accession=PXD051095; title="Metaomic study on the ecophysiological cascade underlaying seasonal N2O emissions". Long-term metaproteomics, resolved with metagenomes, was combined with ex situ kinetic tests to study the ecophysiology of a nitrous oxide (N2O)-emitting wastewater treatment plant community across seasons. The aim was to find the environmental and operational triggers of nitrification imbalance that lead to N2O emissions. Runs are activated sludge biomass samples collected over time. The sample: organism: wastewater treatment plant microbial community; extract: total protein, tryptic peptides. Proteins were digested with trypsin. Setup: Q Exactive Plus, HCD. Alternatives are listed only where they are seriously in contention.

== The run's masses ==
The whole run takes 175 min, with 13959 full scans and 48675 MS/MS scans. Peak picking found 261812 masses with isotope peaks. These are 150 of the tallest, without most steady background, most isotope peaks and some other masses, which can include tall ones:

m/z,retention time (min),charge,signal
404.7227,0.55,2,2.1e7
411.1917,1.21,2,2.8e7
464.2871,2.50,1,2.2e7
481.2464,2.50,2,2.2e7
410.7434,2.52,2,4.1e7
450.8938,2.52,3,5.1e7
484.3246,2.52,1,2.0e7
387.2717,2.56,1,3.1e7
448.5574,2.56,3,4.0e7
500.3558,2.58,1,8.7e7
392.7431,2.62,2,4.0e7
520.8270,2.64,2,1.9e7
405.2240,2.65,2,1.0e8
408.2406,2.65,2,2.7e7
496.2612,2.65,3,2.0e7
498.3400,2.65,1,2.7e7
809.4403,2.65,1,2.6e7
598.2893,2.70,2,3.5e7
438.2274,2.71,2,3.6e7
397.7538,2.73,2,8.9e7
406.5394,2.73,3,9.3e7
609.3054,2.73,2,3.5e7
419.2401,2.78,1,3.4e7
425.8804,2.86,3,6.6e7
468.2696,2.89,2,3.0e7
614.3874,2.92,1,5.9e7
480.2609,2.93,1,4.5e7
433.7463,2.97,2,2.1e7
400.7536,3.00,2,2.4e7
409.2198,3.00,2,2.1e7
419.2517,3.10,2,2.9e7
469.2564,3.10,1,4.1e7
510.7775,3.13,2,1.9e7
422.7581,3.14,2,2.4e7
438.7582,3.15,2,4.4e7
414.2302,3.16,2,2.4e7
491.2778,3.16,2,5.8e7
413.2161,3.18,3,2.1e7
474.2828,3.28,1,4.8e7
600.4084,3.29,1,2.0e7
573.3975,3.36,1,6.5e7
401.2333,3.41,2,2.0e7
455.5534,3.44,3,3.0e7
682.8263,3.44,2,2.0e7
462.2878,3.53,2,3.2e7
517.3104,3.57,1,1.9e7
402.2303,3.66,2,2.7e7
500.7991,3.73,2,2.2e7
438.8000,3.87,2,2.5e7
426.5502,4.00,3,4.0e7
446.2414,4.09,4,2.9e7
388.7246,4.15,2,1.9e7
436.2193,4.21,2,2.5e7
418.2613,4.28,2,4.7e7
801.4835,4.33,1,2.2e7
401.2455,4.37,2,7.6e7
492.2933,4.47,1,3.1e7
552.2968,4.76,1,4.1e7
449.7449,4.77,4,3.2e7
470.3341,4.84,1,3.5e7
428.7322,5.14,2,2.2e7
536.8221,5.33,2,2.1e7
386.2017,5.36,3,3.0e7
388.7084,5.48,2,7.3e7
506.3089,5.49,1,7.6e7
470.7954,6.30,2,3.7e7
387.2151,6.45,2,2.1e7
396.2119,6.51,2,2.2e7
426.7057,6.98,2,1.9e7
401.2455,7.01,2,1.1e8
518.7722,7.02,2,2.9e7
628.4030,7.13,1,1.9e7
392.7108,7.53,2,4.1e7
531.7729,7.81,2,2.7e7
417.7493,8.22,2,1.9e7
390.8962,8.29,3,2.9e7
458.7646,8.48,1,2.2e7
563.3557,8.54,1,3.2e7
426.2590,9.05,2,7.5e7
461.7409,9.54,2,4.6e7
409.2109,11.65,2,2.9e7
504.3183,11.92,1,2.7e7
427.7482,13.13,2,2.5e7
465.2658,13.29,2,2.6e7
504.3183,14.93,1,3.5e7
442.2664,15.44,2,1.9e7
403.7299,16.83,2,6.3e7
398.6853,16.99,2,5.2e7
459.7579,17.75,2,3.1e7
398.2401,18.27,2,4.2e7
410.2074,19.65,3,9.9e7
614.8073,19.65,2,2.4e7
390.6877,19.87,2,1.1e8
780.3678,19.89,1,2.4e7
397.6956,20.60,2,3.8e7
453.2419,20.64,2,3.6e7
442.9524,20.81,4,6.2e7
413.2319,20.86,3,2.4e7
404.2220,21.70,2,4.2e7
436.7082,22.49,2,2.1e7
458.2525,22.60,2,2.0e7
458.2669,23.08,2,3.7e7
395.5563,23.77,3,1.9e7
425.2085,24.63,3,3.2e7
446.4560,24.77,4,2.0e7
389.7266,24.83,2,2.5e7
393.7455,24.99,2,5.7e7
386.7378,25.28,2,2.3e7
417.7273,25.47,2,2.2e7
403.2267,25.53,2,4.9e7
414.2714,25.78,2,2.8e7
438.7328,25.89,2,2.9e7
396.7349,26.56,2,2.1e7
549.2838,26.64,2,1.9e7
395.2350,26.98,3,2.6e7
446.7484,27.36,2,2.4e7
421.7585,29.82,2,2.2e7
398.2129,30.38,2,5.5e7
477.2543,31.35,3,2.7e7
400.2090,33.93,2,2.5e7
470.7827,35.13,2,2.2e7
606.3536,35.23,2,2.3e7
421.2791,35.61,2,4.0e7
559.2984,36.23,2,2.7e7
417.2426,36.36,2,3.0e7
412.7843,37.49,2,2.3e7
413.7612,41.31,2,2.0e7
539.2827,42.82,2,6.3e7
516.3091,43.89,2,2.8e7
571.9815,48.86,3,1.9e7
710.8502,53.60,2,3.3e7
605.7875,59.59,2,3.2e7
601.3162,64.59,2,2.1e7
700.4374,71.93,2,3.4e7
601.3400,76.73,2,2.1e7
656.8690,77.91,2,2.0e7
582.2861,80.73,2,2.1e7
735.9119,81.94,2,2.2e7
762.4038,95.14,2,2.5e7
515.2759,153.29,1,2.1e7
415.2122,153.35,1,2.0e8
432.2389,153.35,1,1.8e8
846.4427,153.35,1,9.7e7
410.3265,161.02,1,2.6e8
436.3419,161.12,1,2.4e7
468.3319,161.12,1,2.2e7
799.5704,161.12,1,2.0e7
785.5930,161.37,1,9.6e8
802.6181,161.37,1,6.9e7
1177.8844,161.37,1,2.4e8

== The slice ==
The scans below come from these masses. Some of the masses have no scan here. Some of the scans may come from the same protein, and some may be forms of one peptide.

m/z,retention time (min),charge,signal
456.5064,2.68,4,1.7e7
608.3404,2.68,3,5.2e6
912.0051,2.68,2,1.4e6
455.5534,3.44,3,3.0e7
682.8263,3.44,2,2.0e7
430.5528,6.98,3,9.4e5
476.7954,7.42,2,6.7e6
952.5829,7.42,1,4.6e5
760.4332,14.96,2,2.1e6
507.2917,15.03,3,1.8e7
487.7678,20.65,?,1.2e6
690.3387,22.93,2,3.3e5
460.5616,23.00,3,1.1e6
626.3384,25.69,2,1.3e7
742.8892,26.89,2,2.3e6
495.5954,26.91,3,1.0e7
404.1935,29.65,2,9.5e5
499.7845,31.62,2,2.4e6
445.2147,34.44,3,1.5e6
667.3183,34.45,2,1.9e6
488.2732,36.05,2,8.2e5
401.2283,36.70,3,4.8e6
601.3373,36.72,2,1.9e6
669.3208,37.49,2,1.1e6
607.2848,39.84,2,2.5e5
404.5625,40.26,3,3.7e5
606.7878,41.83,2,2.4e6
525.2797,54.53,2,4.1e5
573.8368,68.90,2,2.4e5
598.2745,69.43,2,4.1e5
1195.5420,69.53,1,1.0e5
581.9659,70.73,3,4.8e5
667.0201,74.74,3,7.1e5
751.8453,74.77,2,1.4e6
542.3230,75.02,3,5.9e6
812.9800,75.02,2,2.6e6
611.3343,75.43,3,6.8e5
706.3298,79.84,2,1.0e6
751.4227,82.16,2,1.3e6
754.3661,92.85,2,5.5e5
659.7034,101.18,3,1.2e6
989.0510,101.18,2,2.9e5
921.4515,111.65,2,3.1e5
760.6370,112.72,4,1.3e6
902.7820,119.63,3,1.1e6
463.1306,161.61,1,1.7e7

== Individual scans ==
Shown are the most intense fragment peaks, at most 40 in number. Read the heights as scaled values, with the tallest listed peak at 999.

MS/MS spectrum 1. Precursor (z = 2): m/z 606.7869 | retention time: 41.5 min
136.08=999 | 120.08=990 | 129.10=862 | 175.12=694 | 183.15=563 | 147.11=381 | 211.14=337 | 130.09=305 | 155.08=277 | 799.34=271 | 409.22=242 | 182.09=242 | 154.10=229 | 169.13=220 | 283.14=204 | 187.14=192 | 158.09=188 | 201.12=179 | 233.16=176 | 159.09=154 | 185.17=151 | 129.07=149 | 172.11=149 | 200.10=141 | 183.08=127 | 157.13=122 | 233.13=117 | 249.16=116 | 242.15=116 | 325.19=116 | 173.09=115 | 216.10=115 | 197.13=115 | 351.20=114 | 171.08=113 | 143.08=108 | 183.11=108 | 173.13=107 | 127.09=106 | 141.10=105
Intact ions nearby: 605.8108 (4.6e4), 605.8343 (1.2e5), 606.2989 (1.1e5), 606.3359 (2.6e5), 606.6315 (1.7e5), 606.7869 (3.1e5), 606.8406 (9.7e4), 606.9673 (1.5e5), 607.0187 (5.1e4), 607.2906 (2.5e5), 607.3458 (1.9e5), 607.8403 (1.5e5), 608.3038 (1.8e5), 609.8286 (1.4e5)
Assigned peaks: immonium Y at 136.08, y1-NH3 at 158.09, a2 at 172.11, y1 at 175.12, b2-H2O at 182.09, b2-NH3 at 183.08, b2 at 200.10, b3-H2O at 283.14, y3 at 409.22, y7 at 799.34
ID: QATISGMDAYR (0.90)
From: Acetyl-coenzyme A synthetase (acsA, A0A5S4EM92, Candidatus Accumulibacter)

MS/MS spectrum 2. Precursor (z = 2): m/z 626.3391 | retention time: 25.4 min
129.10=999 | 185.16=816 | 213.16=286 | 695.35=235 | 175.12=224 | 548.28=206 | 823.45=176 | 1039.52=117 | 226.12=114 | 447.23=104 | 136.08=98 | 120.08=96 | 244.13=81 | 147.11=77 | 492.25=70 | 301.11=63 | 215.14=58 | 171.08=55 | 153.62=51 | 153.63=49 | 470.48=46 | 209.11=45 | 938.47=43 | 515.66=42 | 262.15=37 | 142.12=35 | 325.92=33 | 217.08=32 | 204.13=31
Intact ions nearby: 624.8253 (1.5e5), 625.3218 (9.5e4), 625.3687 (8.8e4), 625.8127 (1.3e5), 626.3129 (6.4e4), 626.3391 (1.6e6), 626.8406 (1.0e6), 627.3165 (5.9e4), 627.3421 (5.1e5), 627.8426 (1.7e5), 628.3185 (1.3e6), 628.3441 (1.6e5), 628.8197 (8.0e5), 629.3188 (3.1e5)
Assigned peaks: immonium F at 120.08, y1 at 175.12, a2 at 185.16, b2 at 213.16, internal-IT at 215.14, internal-TD at 217.08, internal-DK at 244.13, y2 at 262.15, y4 at 447.23, internal-TDKF at 492.25, y5 at 548.28, y6 at 695.35, y8 at 938.47, y9 at 1039.52
ID: VITDKFTGQSR (0.99)
From: RNA-binding protein (rbpA, B3U4S4, Nitrospira defluvii)

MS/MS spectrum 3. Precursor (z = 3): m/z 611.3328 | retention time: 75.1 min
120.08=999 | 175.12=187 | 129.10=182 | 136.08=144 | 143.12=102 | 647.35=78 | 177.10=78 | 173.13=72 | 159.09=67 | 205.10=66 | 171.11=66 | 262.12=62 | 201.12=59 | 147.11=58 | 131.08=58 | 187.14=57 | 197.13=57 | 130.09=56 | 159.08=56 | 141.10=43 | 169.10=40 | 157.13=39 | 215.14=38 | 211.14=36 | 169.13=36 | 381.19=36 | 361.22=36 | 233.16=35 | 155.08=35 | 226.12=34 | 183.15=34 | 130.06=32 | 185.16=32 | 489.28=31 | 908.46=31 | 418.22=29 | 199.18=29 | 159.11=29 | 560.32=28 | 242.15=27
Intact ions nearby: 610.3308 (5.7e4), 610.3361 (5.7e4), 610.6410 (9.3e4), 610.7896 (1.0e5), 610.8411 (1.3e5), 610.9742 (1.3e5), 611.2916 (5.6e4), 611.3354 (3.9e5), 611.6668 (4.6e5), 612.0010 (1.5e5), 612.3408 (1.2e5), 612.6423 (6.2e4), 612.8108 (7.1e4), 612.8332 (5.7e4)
Assigned peaks: immonium F at 120.08, internal-SA-CO at 131.08, a2 at 143.12, internal-SA at 159.08, b2 at 171.11, y1 at 175.12, internal-FG-CO at 177.10, internal-FG at 205.10, b3 at 242.15, internal-FGG at 262.12, y3 at 361.22, y4 at 489.28, y5 at 560.32, y6 at 647.35, y9 at 908.46
ID: IGAIHSVVFGGFSAQSVR (0.90)
From: Acetyl-coenzyme A synthetase (acsA, A0A5S4EM92, Candidatus Accumulibacter)

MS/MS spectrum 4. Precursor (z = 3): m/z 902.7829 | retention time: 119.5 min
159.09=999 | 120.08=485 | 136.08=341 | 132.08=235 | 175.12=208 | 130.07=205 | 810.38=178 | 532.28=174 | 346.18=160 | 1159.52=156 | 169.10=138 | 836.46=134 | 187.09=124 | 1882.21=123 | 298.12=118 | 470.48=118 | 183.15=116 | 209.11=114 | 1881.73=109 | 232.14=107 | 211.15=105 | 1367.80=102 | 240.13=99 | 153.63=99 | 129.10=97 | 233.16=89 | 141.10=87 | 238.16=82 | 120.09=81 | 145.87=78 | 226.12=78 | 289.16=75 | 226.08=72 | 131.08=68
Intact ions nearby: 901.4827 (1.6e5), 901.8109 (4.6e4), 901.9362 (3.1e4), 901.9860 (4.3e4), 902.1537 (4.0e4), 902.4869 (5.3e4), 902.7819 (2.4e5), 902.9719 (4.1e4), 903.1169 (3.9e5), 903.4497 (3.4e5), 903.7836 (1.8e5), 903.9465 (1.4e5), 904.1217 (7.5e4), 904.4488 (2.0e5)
Assigned peaks: immonium Y at 136.08, internal-PA-CO at 141.10, immonium W at 159.09, internal-PA at 169.10, y1 at 175.12, internal-PI-CO at 183.15, internal-PI at 211.15, y2 at 232.14, internal-PAA at 240.13, y3 at 289.16, y4 at 346.18, y6 at 532.28, y8 at 810.38, y10 at 1159.52
ID: LLGTVGEPINPAAWQWYYDSVGGGR (0.90)
From: a variant or close relative of Acetyl-coenzyme A synthetase (acsA, A0A5S4EM92, Candidatus Accumulibacter)

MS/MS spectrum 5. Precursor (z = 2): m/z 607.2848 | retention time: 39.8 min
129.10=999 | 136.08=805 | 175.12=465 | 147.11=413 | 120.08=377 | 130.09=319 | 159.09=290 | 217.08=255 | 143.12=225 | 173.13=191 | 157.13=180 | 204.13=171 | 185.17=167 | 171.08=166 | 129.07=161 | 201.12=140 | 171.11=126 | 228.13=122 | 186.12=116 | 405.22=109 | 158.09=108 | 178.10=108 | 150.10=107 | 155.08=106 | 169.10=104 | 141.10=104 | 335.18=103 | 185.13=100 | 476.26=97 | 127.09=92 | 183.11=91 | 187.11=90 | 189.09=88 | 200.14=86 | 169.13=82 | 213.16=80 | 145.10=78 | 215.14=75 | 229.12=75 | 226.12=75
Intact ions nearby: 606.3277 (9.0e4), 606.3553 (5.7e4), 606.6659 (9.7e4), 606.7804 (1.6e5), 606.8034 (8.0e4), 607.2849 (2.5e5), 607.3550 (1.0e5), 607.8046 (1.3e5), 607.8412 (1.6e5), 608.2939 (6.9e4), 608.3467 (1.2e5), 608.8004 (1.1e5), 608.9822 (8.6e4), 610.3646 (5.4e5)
Assigned peaks: y1-H2O at 129.10, y1-NH3 at 130.09, immonium Y at 136.08, y1 at 147.11, y2-H2O at 186.12, y2-NH3 at 187.11, a2 at 189.09, y2 at 204.13, b2 at 217.08, y3 at 335.18
ID: TDVEQAYAMGK via the M+1 peak (0.50)
From: Pyrophosphate--fructose 6-phosphate 1-phosphotransferase (pfp, A0A1H5S6M5, Nitrosomonas ureae), if the peptide is right

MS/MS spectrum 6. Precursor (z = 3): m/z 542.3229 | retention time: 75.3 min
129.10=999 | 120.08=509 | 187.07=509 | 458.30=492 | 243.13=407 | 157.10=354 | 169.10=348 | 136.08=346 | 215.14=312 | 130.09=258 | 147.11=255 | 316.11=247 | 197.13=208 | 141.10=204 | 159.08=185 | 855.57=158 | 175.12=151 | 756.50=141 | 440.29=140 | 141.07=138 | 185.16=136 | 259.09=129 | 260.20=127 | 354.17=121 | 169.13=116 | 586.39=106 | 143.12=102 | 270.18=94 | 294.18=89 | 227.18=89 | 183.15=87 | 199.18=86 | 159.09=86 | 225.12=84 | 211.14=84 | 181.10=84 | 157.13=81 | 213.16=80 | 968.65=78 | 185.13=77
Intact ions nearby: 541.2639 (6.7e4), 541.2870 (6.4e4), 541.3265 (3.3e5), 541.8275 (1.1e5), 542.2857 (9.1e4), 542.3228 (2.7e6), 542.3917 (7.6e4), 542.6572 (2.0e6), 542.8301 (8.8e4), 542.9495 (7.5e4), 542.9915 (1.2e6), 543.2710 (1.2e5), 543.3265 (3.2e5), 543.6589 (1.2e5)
Assigned peaks: a2 at 129.10, y1-NH3 at 130.09, y1 at 147.11, b2 at 157.10, y2 at 260.20, internal-IVG at 270.18, internal-GEE at 316.11, y4-H2O at 440.29, y4 at 458.30, y5 at 586.39, y7 at 756.50, y8 at 855.57, y9 at 968.65
ID: VGEEIEIVGLKPTLK (0.99)
From: Elongation factor Tu (C8R28_10961, A0A1H9HR21, Nitrosomonas ureae)

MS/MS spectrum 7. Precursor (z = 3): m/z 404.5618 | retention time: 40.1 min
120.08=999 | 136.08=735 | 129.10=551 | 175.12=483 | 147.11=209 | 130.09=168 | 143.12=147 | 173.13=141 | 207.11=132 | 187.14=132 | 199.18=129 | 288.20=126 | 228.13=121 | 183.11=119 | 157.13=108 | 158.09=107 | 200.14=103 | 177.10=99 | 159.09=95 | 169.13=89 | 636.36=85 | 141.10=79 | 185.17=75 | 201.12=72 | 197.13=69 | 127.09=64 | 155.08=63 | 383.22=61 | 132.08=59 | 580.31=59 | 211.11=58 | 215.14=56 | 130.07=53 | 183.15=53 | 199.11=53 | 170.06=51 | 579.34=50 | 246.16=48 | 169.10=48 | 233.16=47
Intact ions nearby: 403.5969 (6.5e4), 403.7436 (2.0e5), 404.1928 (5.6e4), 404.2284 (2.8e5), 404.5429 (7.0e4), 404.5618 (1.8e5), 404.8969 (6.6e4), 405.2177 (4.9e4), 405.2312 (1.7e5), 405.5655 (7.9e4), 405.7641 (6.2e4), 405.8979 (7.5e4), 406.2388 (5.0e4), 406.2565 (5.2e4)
Assigned peaks: immonium Y at 136.08, y1-NH3 at 158.09, y1 at 175.12, a2 at 200.14, b2-NH3 at 211.11, b2 at 228.13, y2 at 246.16, y3 at 383.22, y5 at 579.34, y6 at 636.36
ID: INLAYGPVHAR via the M+1 peak (0.99)
From: AIM24 family protein (BN381_80200, R4Z4P6, Candidatus Neomicrothrix)

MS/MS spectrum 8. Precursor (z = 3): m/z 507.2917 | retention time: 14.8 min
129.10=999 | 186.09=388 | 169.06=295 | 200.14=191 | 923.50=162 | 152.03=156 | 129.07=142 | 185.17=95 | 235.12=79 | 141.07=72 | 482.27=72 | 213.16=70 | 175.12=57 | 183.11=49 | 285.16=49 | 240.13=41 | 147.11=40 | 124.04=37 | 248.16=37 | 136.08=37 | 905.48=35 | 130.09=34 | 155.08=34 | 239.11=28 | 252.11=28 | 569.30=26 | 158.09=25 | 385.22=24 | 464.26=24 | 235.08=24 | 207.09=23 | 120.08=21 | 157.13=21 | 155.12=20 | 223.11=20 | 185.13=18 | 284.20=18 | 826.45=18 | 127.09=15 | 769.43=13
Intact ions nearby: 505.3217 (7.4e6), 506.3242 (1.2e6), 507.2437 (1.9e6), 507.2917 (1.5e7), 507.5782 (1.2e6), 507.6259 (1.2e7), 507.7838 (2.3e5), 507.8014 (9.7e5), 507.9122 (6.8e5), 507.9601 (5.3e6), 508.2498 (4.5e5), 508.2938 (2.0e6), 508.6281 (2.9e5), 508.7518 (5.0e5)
Assigned peaks: y1-H2O at 129.10, y1-NH3 at 130.09, y1 at 147.11, a2 at 158.09, b2-NH3 at 169.06, b2 at 186.09, y2 at 248.16, internal-VLA at 284.20, b3 at 285.16, y3 at 385.22, y4-H2O at 464.26, y4 at 482.27, y5 at 569.30, y7 at 769.43, y8 at 826.45, y9-H2O at 905.48, y9 at 923.50
ID: GQVLAKPGSISPHTK (0.99)
From: Elongation factor Tu (C8R28_10961, A0A1H9HR21, Nitrosomonas ureae)

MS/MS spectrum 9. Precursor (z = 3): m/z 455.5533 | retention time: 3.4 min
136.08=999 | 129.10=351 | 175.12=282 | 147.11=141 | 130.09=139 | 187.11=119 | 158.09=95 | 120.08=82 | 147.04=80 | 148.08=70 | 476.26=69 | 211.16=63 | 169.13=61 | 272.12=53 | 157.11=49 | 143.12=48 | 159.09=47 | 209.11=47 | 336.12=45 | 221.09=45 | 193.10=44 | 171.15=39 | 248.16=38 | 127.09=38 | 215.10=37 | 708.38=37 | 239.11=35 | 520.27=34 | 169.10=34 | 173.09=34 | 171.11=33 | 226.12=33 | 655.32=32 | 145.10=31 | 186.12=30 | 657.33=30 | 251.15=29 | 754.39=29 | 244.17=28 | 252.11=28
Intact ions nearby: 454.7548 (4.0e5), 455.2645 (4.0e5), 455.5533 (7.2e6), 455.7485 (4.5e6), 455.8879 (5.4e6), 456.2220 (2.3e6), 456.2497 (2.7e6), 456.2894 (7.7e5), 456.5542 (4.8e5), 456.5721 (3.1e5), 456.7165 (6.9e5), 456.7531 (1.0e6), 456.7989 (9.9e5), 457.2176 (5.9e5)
Assigned peaks: y1-H2O at 129.10, y1-NH3 at 130.09, immonium Y at 136.08, internal-VA-CO at 143.12, internal-AT-CO at 145.10, y1 at 147.11, internal-VA at 171.11, internal-AT at 173.09, internal-DV-CO at 187.11, a2 at 193.10, internal-DV at 215.10, b2 at 221.09, internal-TH at 239.11, y2 at 248.16, internal-HN at 252.11, internal-GDV at 272.12, b3 at 336.12, y5 at 520.27, y6 at 657.33
ID: YGDVATTHNSATK (0.99)
From: TRL-like protein family (NSPZN2_11422, A0ABM8QU16, Nitrospira defluvii)

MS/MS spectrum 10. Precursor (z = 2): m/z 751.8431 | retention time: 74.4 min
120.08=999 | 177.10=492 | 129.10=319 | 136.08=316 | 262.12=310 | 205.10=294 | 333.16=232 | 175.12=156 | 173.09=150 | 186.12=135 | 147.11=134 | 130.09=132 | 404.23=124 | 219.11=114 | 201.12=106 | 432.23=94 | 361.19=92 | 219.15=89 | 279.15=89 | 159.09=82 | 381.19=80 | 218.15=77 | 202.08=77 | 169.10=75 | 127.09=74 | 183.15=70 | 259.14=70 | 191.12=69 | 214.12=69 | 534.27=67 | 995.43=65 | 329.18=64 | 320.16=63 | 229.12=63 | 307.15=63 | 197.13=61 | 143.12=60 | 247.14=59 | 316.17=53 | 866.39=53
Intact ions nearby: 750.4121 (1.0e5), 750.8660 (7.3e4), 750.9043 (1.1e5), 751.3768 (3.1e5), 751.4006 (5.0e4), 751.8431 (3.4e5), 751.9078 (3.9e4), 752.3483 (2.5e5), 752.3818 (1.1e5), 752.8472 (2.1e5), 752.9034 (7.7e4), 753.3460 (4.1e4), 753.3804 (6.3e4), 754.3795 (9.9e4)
Assigned peaks: immonium F at 120.08, y1-H2O at 129.10, y1-NH3 at 130.09, y1 at 147.11, internal-TA at 173.09, a2 at 177.10, y2-NH3 at 201.12, b2 at 205.10, y2 at 218.15, internal-FV-CO at 219.15, internal-VE at 229.12, internal-FV at 247.14, b3 at 262.12, y3-H2O at 329.18, y8 at 866.39, y9 at 995.43
ID: GFGFVEMSTAEEAK (0.90)
From: RNA-binding protein (rbpA, B3U4S4, Nitrospira defluvii)

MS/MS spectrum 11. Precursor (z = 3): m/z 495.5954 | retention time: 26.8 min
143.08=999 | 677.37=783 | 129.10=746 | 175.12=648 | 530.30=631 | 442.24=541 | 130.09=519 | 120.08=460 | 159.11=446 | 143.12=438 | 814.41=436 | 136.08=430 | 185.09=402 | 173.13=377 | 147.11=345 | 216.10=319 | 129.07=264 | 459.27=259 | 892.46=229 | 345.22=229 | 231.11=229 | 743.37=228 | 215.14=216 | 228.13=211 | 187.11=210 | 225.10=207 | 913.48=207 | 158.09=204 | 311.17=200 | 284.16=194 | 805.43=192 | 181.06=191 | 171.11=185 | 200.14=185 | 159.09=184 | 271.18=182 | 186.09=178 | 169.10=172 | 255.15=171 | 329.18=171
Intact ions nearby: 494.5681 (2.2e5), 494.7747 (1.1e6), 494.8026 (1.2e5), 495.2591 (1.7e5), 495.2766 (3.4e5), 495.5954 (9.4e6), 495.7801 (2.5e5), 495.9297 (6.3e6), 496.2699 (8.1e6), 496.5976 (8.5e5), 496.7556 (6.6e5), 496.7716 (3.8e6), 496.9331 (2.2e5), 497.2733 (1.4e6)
Assigned peaks: y1-H2O at 129.10, y1-NH3 at 130.09, b2 at 143.08, y1 at 147.11, internal-AGG at 186.09, y2-H2O at 200.14, internal-GGI at 228.13, internal-GGIT at 329.18, y4 at 442.24, y7 at 743.37, y8 at 814.41, y9 at 913.48
ID: AAGGITTVASVDHSAK (0.90)
From: TRL-like protein family (NSPZN2_11422, A0ABM8QU16, Nitrospira defluvii)

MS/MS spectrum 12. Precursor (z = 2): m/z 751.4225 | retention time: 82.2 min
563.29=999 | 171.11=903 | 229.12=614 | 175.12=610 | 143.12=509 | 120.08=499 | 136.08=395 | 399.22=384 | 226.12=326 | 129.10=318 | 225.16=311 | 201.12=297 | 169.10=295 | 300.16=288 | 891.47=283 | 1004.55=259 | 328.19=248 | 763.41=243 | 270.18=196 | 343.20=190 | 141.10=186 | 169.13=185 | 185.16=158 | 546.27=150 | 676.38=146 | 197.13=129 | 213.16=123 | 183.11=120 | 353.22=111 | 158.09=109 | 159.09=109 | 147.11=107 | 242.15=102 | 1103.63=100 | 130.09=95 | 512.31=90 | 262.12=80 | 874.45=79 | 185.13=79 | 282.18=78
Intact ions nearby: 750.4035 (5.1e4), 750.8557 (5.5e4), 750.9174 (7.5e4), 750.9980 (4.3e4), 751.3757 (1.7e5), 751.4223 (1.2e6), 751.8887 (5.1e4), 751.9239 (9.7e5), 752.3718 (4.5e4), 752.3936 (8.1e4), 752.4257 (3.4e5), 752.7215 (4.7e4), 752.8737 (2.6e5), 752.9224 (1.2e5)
Assigned peaks: immonium Y at 136.08, y1-NH3 at 158.09, y1 at 175.12, b2 at 185.13, internal-DVI at 328.19, b4 at 399.22, y4-NH3 at 546.27, y4 at 563.29, y5 at 676.38, y6 at 763.41, y7-NH3 at 874.45, y7 at 891.47, y8 at 1004.55, y9 at 1103.63
ID: IAVDVIQSIPQYR (0.98)
From: Cytochrome c peroxidase (SAMN06296273_0918, A0A285BW77, Nitrosomonas ureae)

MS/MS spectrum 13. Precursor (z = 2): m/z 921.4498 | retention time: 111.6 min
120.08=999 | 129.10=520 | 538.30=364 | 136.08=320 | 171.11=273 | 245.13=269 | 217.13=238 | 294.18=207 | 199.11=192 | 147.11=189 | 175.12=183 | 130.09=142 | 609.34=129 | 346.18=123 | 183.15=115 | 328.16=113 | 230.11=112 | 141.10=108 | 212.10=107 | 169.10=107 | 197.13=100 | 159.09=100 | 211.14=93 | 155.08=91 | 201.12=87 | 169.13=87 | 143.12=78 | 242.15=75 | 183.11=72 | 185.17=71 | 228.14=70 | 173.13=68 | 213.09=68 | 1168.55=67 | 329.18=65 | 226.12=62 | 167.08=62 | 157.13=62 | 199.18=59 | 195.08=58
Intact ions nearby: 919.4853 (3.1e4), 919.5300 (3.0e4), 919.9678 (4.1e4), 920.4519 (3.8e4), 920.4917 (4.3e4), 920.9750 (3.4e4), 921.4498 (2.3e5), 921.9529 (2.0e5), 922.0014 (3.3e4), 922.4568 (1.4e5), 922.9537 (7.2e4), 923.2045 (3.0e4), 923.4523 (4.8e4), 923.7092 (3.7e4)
Assigned peaks: immonium F at 120.08, y1-H2O at 129.10, y1-NH3 at 130.09, internal-AP-CO at 141.10, y1 at 147.11, internal-AP at 169.10, a2 at 171.11, b2 at 199.11, internal-TQ-H2O at 212.10, internal-PF-CO at 217.13, internal-QV at 228.14, internal-TQ at 230.11, internal-PF at 245.13, y2 at 294.18, b3-H2O at 328.16, b3 at 346.18, y4 at 538.30, y5 at 609.34, y10 at 1168.55
ID: TPFTQVLDESDAPFFK (0.90)
From: a variant or close relative of Acetyl-coenzyme A synthetase (acsA, A0A5S4EM92, Candidatus Accumulibacter)

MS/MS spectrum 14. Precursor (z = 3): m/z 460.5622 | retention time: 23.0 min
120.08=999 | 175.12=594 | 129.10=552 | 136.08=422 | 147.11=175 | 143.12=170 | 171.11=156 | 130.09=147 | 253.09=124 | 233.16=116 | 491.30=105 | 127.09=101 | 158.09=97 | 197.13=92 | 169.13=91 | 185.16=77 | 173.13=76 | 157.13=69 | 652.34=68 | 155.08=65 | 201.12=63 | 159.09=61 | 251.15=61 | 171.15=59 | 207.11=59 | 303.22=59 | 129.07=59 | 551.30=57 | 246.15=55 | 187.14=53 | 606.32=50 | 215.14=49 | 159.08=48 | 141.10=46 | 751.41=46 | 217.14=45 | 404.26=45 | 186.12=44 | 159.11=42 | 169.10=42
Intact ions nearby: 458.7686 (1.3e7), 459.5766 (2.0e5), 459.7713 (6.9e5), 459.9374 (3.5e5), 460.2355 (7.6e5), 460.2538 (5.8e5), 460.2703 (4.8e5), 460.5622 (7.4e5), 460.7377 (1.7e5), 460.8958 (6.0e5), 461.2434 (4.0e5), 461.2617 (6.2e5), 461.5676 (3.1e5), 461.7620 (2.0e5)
Assigned peaks: immonium F at 120.08, y1-NH3 at 158.09, y1 at 175.12, a2 at 233.16, y4^2+ at 246.15, y2 at 303.22, y3 at 404.26, y4 at 491.30, y5 at 606.32
ID: FLHDGGFDSTKR (0.90)
From: C-type cytochrome (E4Q23_14145, A0ABX1TWZ3, Candidatus Accumulibacter)

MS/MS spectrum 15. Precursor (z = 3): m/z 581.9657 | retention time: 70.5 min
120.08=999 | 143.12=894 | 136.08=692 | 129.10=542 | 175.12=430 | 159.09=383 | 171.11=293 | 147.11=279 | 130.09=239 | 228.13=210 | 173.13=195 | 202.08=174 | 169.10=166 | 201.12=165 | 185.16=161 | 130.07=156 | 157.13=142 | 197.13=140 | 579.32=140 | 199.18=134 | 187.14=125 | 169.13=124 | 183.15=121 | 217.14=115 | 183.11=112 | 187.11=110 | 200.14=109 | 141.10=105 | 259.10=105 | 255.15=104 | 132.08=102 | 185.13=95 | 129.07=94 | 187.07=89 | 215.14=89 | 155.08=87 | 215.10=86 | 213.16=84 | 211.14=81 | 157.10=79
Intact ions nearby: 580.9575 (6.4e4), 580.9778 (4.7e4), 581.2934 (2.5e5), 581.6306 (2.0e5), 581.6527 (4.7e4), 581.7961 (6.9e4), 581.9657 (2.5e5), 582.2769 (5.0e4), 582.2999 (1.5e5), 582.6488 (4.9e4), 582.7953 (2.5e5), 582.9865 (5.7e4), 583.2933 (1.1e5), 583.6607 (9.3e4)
Assigned peaks: immonium F at 120.08, internal-GA at 129.07, y1-H2O at 129.10, y1-NH3 at 130.09, immonium Y at 136.08, a2 at 143.12, y1 at 147.11, y3-H2O^2+ at 159.09, b2 at 171.11, internal-AD at 187.07, a3 at 200.14, b3 at 228.13, y5 at 579.32
ID: GLGLGADGYMTKPFSTK via the M+1 peak (0.65)
From: Response regulator receiver protein in cluster with DNA polymerase III epsilon subunit (ACCUM_3086, A0A5S4EQ41, Candidatus Accumulibacter), if the peptide is right

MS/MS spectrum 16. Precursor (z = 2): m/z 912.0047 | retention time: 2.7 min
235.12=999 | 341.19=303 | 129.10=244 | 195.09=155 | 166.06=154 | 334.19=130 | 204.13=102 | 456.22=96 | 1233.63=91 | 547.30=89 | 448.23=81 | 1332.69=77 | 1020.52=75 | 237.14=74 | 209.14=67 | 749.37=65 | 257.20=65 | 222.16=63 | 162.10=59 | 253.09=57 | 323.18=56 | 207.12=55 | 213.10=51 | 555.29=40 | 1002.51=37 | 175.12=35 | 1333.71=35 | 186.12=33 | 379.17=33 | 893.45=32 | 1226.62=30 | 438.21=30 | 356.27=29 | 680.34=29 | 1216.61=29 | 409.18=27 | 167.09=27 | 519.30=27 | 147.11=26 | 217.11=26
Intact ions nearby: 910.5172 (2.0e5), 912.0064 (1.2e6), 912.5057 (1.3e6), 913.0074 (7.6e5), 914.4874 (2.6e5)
Assigned peaks: y1-H2O at 129.10, y1 at 147.11, y2-H2O at 186.12, y2 at 204.13, y3-H2O at 323.18, y3 at 341.19, internal-GHVD at 409.18, y4-H2O at 438.21, y4 at 456.22, y5 at 555.29, y7 at 749.37, y10-H2O at 1002.51, y10 at 1020.52, y12-NH3 at 1216.61, y12 at 1233.63
ID: LKPHINVGTIGHVDHGK via the M+1 peak (0.85)
From: a variant or close relative of Elongation factor Tu (C8R28_10961, A0A1H9HR21, Nitrosomonas ureae)

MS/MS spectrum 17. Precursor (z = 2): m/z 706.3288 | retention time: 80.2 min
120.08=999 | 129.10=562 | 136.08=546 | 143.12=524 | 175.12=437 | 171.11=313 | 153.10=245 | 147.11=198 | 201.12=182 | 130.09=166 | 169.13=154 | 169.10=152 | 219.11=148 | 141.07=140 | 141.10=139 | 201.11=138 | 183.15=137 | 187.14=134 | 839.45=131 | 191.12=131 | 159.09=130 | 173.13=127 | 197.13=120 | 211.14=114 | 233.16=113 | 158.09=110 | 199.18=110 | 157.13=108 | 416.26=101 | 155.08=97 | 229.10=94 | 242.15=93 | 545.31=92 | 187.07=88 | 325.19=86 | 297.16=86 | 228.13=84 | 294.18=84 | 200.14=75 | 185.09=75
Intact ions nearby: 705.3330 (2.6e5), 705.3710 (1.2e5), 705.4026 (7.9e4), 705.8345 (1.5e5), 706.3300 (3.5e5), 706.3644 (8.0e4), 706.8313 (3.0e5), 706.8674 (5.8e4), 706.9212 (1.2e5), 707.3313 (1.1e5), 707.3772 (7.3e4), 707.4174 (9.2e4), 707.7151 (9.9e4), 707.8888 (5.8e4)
Assigned peaks: immonium F at 120.08, a2 at 143.12, b2-H2O at 153.10, y1-NH3 at 158.09, b2 at 171.11, y1 at 175.12, y3 at 416.26, y4 at 545.31, y6 at 839.45
ID: VADDGDFFELQR (0.90)
From: a variant or close relative of Propionyl-CoA carboxylase beta chain (ACCUM_4113, A0A5S4EMJ3, Candidatus Accumulibacter)

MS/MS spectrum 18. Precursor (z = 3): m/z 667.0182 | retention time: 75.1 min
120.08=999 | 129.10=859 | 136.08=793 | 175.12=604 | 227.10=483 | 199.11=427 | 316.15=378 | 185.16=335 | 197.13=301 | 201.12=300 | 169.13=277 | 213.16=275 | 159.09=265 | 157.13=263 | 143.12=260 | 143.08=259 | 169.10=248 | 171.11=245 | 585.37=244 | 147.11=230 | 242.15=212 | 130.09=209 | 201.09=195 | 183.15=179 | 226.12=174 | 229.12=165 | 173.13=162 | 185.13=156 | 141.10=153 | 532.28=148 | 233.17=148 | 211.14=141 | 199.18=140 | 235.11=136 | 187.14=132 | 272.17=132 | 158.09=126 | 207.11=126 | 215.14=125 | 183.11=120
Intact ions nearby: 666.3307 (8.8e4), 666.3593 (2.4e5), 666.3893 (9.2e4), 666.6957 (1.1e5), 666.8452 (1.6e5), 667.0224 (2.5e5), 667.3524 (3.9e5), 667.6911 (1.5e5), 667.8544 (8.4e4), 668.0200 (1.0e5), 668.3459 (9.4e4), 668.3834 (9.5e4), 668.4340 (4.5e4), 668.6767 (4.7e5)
Assigned peaks: immonium Y at 136.08, b2 at 143.08, y1-NH3 at 158.09, y1 at 175.12, b3 at 242.15, y5 at 585.37
ID: AAVEYALAGHNSVMPTIVR (0.60)
From: Pyrophosphate--fructose 6-phosphate 1-phosphotransferase (pfp, A0A1H5S6M5, Nitrosomonas ureae), if the peptide is right

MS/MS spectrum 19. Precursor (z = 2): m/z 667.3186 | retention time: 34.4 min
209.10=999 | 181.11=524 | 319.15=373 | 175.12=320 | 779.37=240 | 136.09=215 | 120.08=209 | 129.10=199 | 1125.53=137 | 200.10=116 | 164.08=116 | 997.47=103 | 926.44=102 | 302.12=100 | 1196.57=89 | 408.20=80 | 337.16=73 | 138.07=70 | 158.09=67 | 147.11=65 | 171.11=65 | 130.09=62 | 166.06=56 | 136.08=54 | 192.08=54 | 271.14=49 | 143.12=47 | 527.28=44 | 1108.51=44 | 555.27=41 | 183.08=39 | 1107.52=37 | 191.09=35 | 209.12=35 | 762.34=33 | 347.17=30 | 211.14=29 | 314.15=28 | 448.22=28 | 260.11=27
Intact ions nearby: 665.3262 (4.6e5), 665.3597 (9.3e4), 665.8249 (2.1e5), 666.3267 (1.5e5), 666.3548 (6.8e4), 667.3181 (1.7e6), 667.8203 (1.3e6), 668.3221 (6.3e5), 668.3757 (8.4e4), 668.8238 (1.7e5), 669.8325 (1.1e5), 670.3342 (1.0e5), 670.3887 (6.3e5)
Assigned peaks: immonium F at 120.08, y1-NH3 at 158.09, y1 at 175.12, a2 at 181.11, b2-H2O at 191.09, internal-AQ at 200.10, b2 at 209.10, internal-AQA at 271.14, b3-H2O at 319.15, b3 at 337.16, internal-QAF at 347.17, b4 at 408.20, y4 at 448.22, a5 at 527.28, b5 at 555.27, y7-NH3 at 762.34, y7 at 779.37, y8 at 926.44, y9 at 997.47, y10-H2O at 1107.52, y10-NH3 at 1108.51, y10 at 1125.53, y11 at 1196.57
ID: HAQAFPSFGSER (0.99)
From: Pyruvate:ferredoxin oxidoreductase, gamma subunit (ACCUM_3593, A0A5S4EP37, Candidatus Accumulibacter)

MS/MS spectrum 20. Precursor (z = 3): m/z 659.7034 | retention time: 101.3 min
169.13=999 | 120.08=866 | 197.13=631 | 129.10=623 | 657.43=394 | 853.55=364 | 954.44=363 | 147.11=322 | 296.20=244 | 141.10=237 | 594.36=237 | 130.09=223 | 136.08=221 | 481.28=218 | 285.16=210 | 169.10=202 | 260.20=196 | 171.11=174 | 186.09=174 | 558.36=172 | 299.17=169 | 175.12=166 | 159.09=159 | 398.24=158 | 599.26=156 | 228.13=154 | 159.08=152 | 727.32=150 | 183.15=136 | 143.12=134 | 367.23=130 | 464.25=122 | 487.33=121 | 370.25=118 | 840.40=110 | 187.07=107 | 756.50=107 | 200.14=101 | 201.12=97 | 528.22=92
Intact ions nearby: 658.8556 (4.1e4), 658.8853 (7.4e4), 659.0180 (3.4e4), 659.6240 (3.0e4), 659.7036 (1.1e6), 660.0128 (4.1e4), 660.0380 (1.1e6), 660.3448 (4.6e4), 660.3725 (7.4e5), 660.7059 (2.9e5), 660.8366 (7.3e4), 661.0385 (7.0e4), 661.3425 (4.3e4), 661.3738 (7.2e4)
Assigned peaks: immonium F at 120.08, y1-H2O at 129.10, y1-NH3 at 130.09, internal-AP-CO at 141.10, internal-LG-CO at 143.12, y1 at 147.11, a2 at 159.08, internal-AP at 169.10, internal-PV-CO at 169.13, internal-LG at 171.11, internal-AN at 186.09, b2 at 187.07, internal-PV at 197.13, internal-NI-CO at 200.14, internal-NI at 228.13, y2 at 260.20, internal-VAN at 285.16, internal-PVV at 296.20, internal-QLG at 299.17, internal-VAPV at 367.23, internal-VANI at 398.24, internal-PVVAN at 481.28, y4 at 487.33, b5 at 528.22, y5 at 558.36, internal-PVVANI at 594.36, b6 at 599.26, y6 at 657.43, b7 at 727.32, y7 at 756.50, b8 at 840.40, y8 at 853.55, b10 at 954.44
ID: DAFGHAQLGGVAPVVANIIK (0.99)
From: Pyrophosphate--fructose 6-phosphate 1-phosphotransferase (pfp, A0A1H5S6M5, Nitrosomonas ureae)

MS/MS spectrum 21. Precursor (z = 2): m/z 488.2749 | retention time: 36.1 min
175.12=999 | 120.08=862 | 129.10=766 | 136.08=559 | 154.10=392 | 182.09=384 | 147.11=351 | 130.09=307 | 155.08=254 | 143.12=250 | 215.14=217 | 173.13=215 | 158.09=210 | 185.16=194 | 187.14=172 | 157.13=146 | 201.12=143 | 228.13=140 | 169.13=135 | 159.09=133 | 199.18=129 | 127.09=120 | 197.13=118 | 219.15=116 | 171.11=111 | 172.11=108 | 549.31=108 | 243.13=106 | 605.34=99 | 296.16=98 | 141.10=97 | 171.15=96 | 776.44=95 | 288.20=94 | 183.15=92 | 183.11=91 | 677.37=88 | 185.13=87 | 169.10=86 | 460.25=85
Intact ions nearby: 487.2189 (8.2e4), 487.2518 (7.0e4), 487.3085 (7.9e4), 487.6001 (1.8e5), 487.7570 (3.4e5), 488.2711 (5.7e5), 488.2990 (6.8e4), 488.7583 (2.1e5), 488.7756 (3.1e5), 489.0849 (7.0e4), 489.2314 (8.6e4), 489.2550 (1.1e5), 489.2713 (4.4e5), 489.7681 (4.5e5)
Assigned peaks: immonium F at 120.08, y1-NH3 at 158.09, a2 at 172.11, y1 at 175.12, b2-H2O at 182.09, y2 at 288.20, y4 at 549.31, y5 at 677.37, y6 at 776.44
ID: QAVQNFLR (0.98)
From: Poly(3-hydroxyalkanoate) polymerase subunit PhaC (CRU78_14025, A0A6A7RVW5, Candidatus Accumulibacter)

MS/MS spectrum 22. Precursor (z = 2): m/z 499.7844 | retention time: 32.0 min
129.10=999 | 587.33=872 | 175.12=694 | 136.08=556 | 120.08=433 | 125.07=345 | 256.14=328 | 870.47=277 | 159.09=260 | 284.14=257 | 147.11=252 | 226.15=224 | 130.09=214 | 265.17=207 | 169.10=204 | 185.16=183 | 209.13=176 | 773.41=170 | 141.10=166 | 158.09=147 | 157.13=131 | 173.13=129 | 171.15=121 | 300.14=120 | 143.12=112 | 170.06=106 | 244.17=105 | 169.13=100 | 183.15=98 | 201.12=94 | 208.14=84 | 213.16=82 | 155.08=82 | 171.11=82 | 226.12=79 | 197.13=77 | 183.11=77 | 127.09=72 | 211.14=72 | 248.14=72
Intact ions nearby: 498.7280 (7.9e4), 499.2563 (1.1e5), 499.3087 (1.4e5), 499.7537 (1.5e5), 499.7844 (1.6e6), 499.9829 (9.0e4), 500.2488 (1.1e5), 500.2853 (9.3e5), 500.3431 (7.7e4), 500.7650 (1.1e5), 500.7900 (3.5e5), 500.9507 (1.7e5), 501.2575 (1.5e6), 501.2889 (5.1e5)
Assigned peaks: y1-NH3 at 158.09, immonium W at 159.09, y1 at 175.12, b2-H2O at 208.14, b2-NH3 at 209.13, b2 at 226.15, internal-PAM at 300.14, y5 at 587.33, y6 at 773.41, y7 at 870.47
ID: KPWPAMIR (0.95)
From: a variant or close relative of Acetyl-coenzyme A synthetase (acsA, A0A5S4EM92, Candidatus Accumulibacter)

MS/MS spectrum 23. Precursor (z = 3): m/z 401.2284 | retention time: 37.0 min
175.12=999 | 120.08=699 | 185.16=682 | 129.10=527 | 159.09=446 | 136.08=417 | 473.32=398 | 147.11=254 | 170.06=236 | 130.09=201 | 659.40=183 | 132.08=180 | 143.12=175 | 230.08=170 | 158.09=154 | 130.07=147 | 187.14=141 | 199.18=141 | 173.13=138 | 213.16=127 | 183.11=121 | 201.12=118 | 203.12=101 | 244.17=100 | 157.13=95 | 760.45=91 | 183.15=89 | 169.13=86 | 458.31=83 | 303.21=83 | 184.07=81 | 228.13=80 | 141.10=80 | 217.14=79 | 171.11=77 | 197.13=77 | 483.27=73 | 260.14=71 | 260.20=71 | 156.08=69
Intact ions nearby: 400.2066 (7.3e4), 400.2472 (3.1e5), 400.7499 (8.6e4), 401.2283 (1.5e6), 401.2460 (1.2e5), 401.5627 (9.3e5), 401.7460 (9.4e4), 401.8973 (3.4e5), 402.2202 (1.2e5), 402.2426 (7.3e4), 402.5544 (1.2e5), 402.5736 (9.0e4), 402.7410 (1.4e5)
Assigned peaks: y1-NH3 at 158.09, immonium W at 159.09, y1 at 175.12, a2 at 185.16, b2 at 213.16, y2 at 303.21, y4 at 473.32, y5 at 659.40, y6 at 760.45
ID: VLNDTWGIKR (0.99)
From: Glyceraldehyde-3-phosphate dehydrogenase (AAW31_12045, A0A0F7KG00, Nitrosomonas communis)

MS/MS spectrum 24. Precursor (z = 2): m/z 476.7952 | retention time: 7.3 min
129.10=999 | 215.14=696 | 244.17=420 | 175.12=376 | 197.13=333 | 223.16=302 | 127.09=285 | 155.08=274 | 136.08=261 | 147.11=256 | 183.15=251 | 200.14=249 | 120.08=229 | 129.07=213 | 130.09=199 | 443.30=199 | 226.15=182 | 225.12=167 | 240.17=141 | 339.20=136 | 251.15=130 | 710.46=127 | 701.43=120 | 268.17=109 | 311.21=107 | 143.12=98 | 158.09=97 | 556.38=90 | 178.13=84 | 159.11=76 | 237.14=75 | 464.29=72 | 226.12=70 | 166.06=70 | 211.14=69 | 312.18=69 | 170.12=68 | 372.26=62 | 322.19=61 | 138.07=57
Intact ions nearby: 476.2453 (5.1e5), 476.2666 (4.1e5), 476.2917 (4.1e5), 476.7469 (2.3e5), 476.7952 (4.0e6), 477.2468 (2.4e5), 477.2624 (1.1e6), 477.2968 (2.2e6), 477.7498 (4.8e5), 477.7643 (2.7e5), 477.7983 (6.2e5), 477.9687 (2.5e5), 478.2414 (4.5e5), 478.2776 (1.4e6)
Assigned peaks: y1-H2O at 129.10, y1-NH3 at 130.09, y1 at 147.11, a2 at 215.14, b2-H2O at 225.12, y2-H2O at 226.15, y2 at 244.17, internal-IGP at 268.17, internal-GPIA at 339.20, y3 at 372.26, y4 at 443.30, y5 at 556.38, y7 at 710.46
ID: EIGPIAKPK (0.99)
From: Acetyl-coenzyme A synthetase (acsA, A0A5S4EM92, Candidatus Accumulibacter)

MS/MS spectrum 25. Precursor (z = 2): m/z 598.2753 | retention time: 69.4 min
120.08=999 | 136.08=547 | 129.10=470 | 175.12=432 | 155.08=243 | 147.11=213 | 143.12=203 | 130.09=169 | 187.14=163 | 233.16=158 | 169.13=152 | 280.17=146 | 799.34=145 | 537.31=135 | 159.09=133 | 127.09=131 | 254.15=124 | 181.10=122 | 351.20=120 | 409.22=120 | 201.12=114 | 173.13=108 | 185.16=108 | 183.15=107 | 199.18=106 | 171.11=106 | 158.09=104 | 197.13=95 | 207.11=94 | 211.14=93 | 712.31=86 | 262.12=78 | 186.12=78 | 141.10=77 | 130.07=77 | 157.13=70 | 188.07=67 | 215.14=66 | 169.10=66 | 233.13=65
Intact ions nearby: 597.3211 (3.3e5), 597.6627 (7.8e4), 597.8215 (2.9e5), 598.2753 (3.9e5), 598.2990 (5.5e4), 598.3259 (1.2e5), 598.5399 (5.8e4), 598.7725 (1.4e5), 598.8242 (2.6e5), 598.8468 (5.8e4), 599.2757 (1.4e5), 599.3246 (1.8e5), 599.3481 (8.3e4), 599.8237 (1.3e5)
Compared with scan 1, the neutral mass is about 17.02 Da lighter. The peaks in common include that scan's y1, y3 and y7.
Assigned peaks: immonium Y at 136.08, a2 at 155.08, y1-NH3 at 158.09, y1 at 175.12, y3 at 409.22, y6 at 712.31, y7 at 799.34
ID: [-17.0265]-QATISGMDAYR (0.90)
From: Acetyl-coenzyme A synthetase (acsA, A0A5S4EM92, Candidatus Accumulibacter)

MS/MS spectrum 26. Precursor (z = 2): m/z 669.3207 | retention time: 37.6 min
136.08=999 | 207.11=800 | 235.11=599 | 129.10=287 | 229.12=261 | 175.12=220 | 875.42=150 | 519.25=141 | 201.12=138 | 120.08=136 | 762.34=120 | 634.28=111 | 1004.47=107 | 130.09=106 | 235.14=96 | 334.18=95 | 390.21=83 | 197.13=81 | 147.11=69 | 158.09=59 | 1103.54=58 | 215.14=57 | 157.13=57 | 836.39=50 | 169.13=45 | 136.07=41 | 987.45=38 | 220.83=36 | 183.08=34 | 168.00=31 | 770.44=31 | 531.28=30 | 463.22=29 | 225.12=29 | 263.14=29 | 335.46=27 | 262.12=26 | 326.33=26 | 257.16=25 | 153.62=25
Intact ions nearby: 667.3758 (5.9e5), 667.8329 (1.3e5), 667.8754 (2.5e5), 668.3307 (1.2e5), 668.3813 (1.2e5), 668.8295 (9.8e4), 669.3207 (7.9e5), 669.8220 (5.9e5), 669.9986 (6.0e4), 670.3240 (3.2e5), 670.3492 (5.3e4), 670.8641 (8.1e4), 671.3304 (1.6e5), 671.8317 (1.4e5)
Assigned peaks: immonium Y at 136.08, y1-NH3 at 158.09, y1 at 175.12, internal-VE-CO at 201.12, a2 at 207.11, internal-VE at 229.12, b2 at 235.11, internal-YV-CO at 235.14, internal-YV at 263.14, b3 at 334.18, y3 at 390.21, b4 at 463.22, y4 at 519.25, y5 at 634.28, y6 at 762.34, y7 at 875.42, y8-NH3 at 987.45, y8 at 1004.47, y9 at 1103.54
ID: AYVEIQDENTR (0.99)
From: Hydroxylamine oxidoreductase (SAMN05216334_1554, A0A1H5YFG4, Nitrosomonas ureae)

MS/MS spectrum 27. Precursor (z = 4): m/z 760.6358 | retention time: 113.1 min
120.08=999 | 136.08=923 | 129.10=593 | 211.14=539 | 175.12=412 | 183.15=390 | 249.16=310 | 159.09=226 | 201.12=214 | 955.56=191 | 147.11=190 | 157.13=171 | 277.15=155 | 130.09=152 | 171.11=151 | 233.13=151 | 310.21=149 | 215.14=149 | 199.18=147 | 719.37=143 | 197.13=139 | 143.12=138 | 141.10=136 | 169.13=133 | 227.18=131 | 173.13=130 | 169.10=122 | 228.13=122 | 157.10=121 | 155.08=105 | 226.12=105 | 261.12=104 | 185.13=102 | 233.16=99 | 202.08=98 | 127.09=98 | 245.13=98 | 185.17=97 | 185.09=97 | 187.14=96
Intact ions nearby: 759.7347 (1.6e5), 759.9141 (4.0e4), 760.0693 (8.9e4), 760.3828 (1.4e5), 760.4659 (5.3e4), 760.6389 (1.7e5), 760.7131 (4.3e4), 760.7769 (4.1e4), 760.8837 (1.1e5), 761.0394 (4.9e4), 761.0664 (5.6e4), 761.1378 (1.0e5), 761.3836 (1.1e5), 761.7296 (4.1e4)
Assigned peaks: no ion series assigned
ID: unassigned

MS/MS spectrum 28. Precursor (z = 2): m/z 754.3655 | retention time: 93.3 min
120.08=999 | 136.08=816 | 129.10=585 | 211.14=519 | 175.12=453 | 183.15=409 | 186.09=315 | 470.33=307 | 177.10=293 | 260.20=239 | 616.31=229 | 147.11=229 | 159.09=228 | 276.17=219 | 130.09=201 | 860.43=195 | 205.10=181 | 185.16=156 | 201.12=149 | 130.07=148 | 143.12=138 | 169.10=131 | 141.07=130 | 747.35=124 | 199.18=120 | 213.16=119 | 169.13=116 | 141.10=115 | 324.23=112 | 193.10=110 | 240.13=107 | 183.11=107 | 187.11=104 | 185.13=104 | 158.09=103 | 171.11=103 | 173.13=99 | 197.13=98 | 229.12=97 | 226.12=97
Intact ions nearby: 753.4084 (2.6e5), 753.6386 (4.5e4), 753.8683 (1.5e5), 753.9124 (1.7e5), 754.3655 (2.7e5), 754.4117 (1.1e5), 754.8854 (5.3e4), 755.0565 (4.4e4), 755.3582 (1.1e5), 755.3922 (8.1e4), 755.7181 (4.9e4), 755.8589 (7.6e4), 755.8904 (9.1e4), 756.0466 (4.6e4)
Assigned peaks: immonium F at 120.08, y1-NH3 at 158.09, y1 at 175.12, a2 at 177.10, b2 at 205.10, y2 at 276.17, y5 at 616.31, y6 at 747.35, y7 at 860.43
ID: GFIDDVIMPNETR via the M+1 peak (0.99)
From: Propionyl-CoA carboxylase beta chain (ACCUM_4113, A0A5S4EMJ3, Candidatus Accumulibacter)

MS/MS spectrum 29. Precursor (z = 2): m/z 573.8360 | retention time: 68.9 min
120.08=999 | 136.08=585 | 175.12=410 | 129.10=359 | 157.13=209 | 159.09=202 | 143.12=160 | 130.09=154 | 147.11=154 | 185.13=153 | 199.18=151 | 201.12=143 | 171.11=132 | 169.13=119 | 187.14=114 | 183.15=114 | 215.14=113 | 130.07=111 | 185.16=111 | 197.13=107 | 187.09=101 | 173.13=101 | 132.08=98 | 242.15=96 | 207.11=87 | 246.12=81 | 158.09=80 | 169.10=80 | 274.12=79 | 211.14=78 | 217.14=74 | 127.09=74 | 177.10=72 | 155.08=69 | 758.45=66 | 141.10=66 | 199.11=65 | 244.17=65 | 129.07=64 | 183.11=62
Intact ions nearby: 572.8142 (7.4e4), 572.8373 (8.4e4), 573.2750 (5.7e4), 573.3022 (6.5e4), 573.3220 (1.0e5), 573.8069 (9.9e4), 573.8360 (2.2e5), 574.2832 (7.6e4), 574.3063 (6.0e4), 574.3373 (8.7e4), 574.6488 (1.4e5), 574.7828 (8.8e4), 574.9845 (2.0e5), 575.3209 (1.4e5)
Assigned peaks: immonium F at 120.08, a2 at 157.13, y1-NH3 at 158.09, y1 at 175.12, b2 at 185.13, b3 at 242.15, y8 at 758.45
ID: LAGFAAASGIIR (0.50)
From: Pyruvate:ferredoxin oxidoreductase, gamma subunit (ACCUM_3593, A0A5S4EP37, Candidatus Accumulibacter), if the peptide is right

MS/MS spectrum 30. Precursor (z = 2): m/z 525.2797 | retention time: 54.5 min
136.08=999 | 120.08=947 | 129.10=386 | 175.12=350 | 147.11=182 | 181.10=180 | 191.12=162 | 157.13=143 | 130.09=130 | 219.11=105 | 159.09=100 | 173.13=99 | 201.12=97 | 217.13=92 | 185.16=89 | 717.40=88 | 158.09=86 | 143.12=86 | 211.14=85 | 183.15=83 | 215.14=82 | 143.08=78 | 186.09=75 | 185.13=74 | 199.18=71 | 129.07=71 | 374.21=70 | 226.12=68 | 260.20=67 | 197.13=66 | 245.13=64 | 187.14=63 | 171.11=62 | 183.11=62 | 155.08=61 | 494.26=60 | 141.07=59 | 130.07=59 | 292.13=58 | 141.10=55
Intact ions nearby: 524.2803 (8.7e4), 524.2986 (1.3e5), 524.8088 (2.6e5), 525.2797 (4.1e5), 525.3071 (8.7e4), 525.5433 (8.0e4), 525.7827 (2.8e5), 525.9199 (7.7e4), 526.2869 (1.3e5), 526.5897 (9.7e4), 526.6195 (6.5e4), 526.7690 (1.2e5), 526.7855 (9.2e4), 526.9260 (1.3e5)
Assigned peaks: immonium F at 120.08, y1-NH3 at 158.09, y1 at 175.12, a2 at 191.12, b2 at 219.11, y4 at 374.21, y7 at 717.40
ID: FANPFVAGAR (0.90)
From: Propionyl-CoA carboxylase beta chain (ACCUM_4113, A0A5S4EMJ3, Candidatus Accumulibacter)

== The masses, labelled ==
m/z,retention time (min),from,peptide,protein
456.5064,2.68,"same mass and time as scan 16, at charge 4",LKPHINVGTIGHVDHGK via the M+1 peak,a variant or close relative of Elongation factor Tu (A0A1H9HR21)
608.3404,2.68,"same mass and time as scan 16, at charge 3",LKPHINVGTIGHVDHGK via the M+1 peak,a variant or close relative of Elongation factor Tu (A0A1H9HR21)
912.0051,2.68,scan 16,LKPHINVGTIGHVDHGK via the M+1 peak,a variant or close relative of Elongation factor Tu (A0A1H9HR21)
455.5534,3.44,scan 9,YGDVATTHNSATK,TRL-like protein family (A0ABM8QU16)
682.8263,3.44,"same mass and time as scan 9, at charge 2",YGDVATTHNSATK,TRL-like protein family (A0ABM8QU16)
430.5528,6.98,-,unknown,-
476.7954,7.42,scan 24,EIGPIAKPK,acsA
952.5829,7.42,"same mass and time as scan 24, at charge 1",EIGPIAKPK,acsA
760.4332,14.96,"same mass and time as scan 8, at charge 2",GQVLAKPGSISPHTK,Elongation factor Tu (A0A1H9HR21)
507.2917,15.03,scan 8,GQVLAKPGSISPHTK,Elongation factor Tu (A0A1H9HR21)
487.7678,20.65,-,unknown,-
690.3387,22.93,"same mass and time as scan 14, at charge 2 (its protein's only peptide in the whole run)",FLHDGGFDSTKR,C-type cytochrome (A0ABX1TWZ3) (rests on one peptide)
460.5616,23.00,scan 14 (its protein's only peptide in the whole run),FLHDGGFDSTKR,C-type cytochrome (A0ABX1TWZ3) (rests on one peptide)
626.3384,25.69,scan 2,VITDKFTGQSR,rbpA
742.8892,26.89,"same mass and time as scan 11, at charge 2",AAGGITTVASVDHSAK,TRL-like protein family (A0ABM8QU16)
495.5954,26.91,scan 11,AAGGITTVASVDHSAK,TRL-like protein family (A0ABM8QU16)
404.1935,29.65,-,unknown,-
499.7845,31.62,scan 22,KPWPAMIR,a variant or close relative of acsA
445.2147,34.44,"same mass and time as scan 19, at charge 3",HAQAFPSFGSER,"Pyruvate:ferredoxin oxidoreductase, gamma subunit (A0A5S4EP37)"
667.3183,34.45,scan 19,HAQAFPSFGSER,"Pyruvate:ferredoxin oxidoreductase, gamma subunit (A0A5S4EP37)"
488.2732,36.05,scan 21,QAVQNFLR,Poly(3-hydroxyalkanoate) polymerase subunit PhaC (A0A6A7RVW5)
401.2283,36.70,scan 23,VLNDTWGIKR,Glyceraldehyde-3-phosphate dehydrogenase (A0A0F7KG00)
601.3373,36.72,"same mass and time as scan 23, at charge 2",VLNDTWGIKR,Glyceraldehyde-3-phosphate dehydrogenase (A0A0F7KG00)
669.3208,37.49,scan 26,AYVEIQDENTR,Hydroxylamine oxidoreductase (A0A1H5YFG4)
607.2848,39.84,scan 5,TDVEQAYAMGK via the M+1 peak (uncertain),"pfp, if the peptide is right"
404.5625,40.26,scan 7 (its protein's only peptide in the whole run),INLAYGPVHAR via the M+1 peak,AIM24 family protein (R4Z4P6) (rests on one peptide)
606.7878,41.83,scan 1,QATISGMDAYR,acsA
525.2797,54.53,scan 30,FANPFVAGAR,Propionyl-CoA carboxylase beta chain (A0A5S4EMJ3)
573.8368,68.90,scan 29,LAGFAAASGIIR (only a guess),"Pyruvate:ferredoxin oxidoreductase, gamma subunit (A0A5S4EP37), if the peptide is right"
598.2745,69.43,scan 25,[-17.0265]-QATISGMDAYR,acsA
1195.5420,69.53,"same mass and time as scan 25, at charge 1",[-17.0265]-QATISGMDAYR,acsA
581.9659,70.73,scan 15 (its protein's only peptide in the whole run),GLGLGADGYMTKPFSTK via the M+1 peak (uncertain),"Response regulator receiver protein in cluster with DNA polymerase III epsilon subunit (A0A5S4EQ41), if the peptide is right (rests on one peptide)"
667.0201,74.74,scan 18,AAVEYALAGHNSVMPTIVR (uncertain),"pfp, if the peptide is right"
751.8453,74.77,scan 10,GFGFVEMSTAEEAK,rbpA
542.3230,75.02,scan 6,VGEEIEIVGLKPTLK,Elongation factor Tu (A0A1H9HR21)
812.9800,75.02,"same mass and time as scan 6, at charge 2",VGEEIEIVGLKPTLK,Elongation factor Tu (A0A1H9HR21)
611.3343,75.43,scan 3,IGAIHSVVFGGFSAQSVR,acsA
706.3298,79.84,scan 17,VADDGDFFELQR,a variant or close relative of Propionyl-CoA carboxylase beta chain (A0A5S4EMJ3)
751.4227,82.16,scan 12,IAVDVIQSIPQYR,Cytochrome c peroxidase (A0A285BW77)
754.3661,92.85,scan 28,GFIDDVIMPNETR via the M+1 peak,Propionyl-CoA carboxylase beta chain (A0A5S4EMJ3)
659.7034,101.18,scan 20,DAFGHAQLGGVAPVVANIIK,pfp
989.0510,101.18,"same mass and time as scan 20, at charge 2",DAFGHAQLGGVAPVVANIIK,pfp
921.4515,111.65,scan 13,TPFTQVLDESDAPFFK,a variant or close relative of acsA
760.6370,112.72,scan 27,unknown,-
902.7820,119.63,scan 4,LLGTVGEPINPAAWQWYYDSVGGGR,a variant or close relative of acsA
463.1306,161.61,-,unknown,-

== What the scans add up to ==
- Scans 1, 3, 4, 13, 22, 24 and 25: 6 peptides of Acetyl-coenzyme A synthetase (acsA, A0A5S4EM92, Candidatus Accumulibacter) or of its close relatives.
- Scans 2 and 10: 2 peptides of RNA-binding protein (rbpA, B3U4S4, Nitrospira defluvii). These scans cover residues 34-58 of its 107 residues.
- Scans 6, 8 and 16: 3 peptides of Elongation factor Tu (C8R28_10961, A0A1H9HR21, Nitrosomonas ureae) or of its close relatives.
- Scans 9 and 11: 2 peptides of TRL-like protein family (NSPZN2_11422, A0ABM8QU16, Nitrospira defluvii). These scans cover residues 40-52 and 77-92 of its 108 residues.
- Scans 17, 28 and 30: 3 peptides of Propionyl-CoA carboxylase beta chain (ACCUM_4113, A0A5S4EMJ3, Candidatus Accumulibacter) or of its close relatives.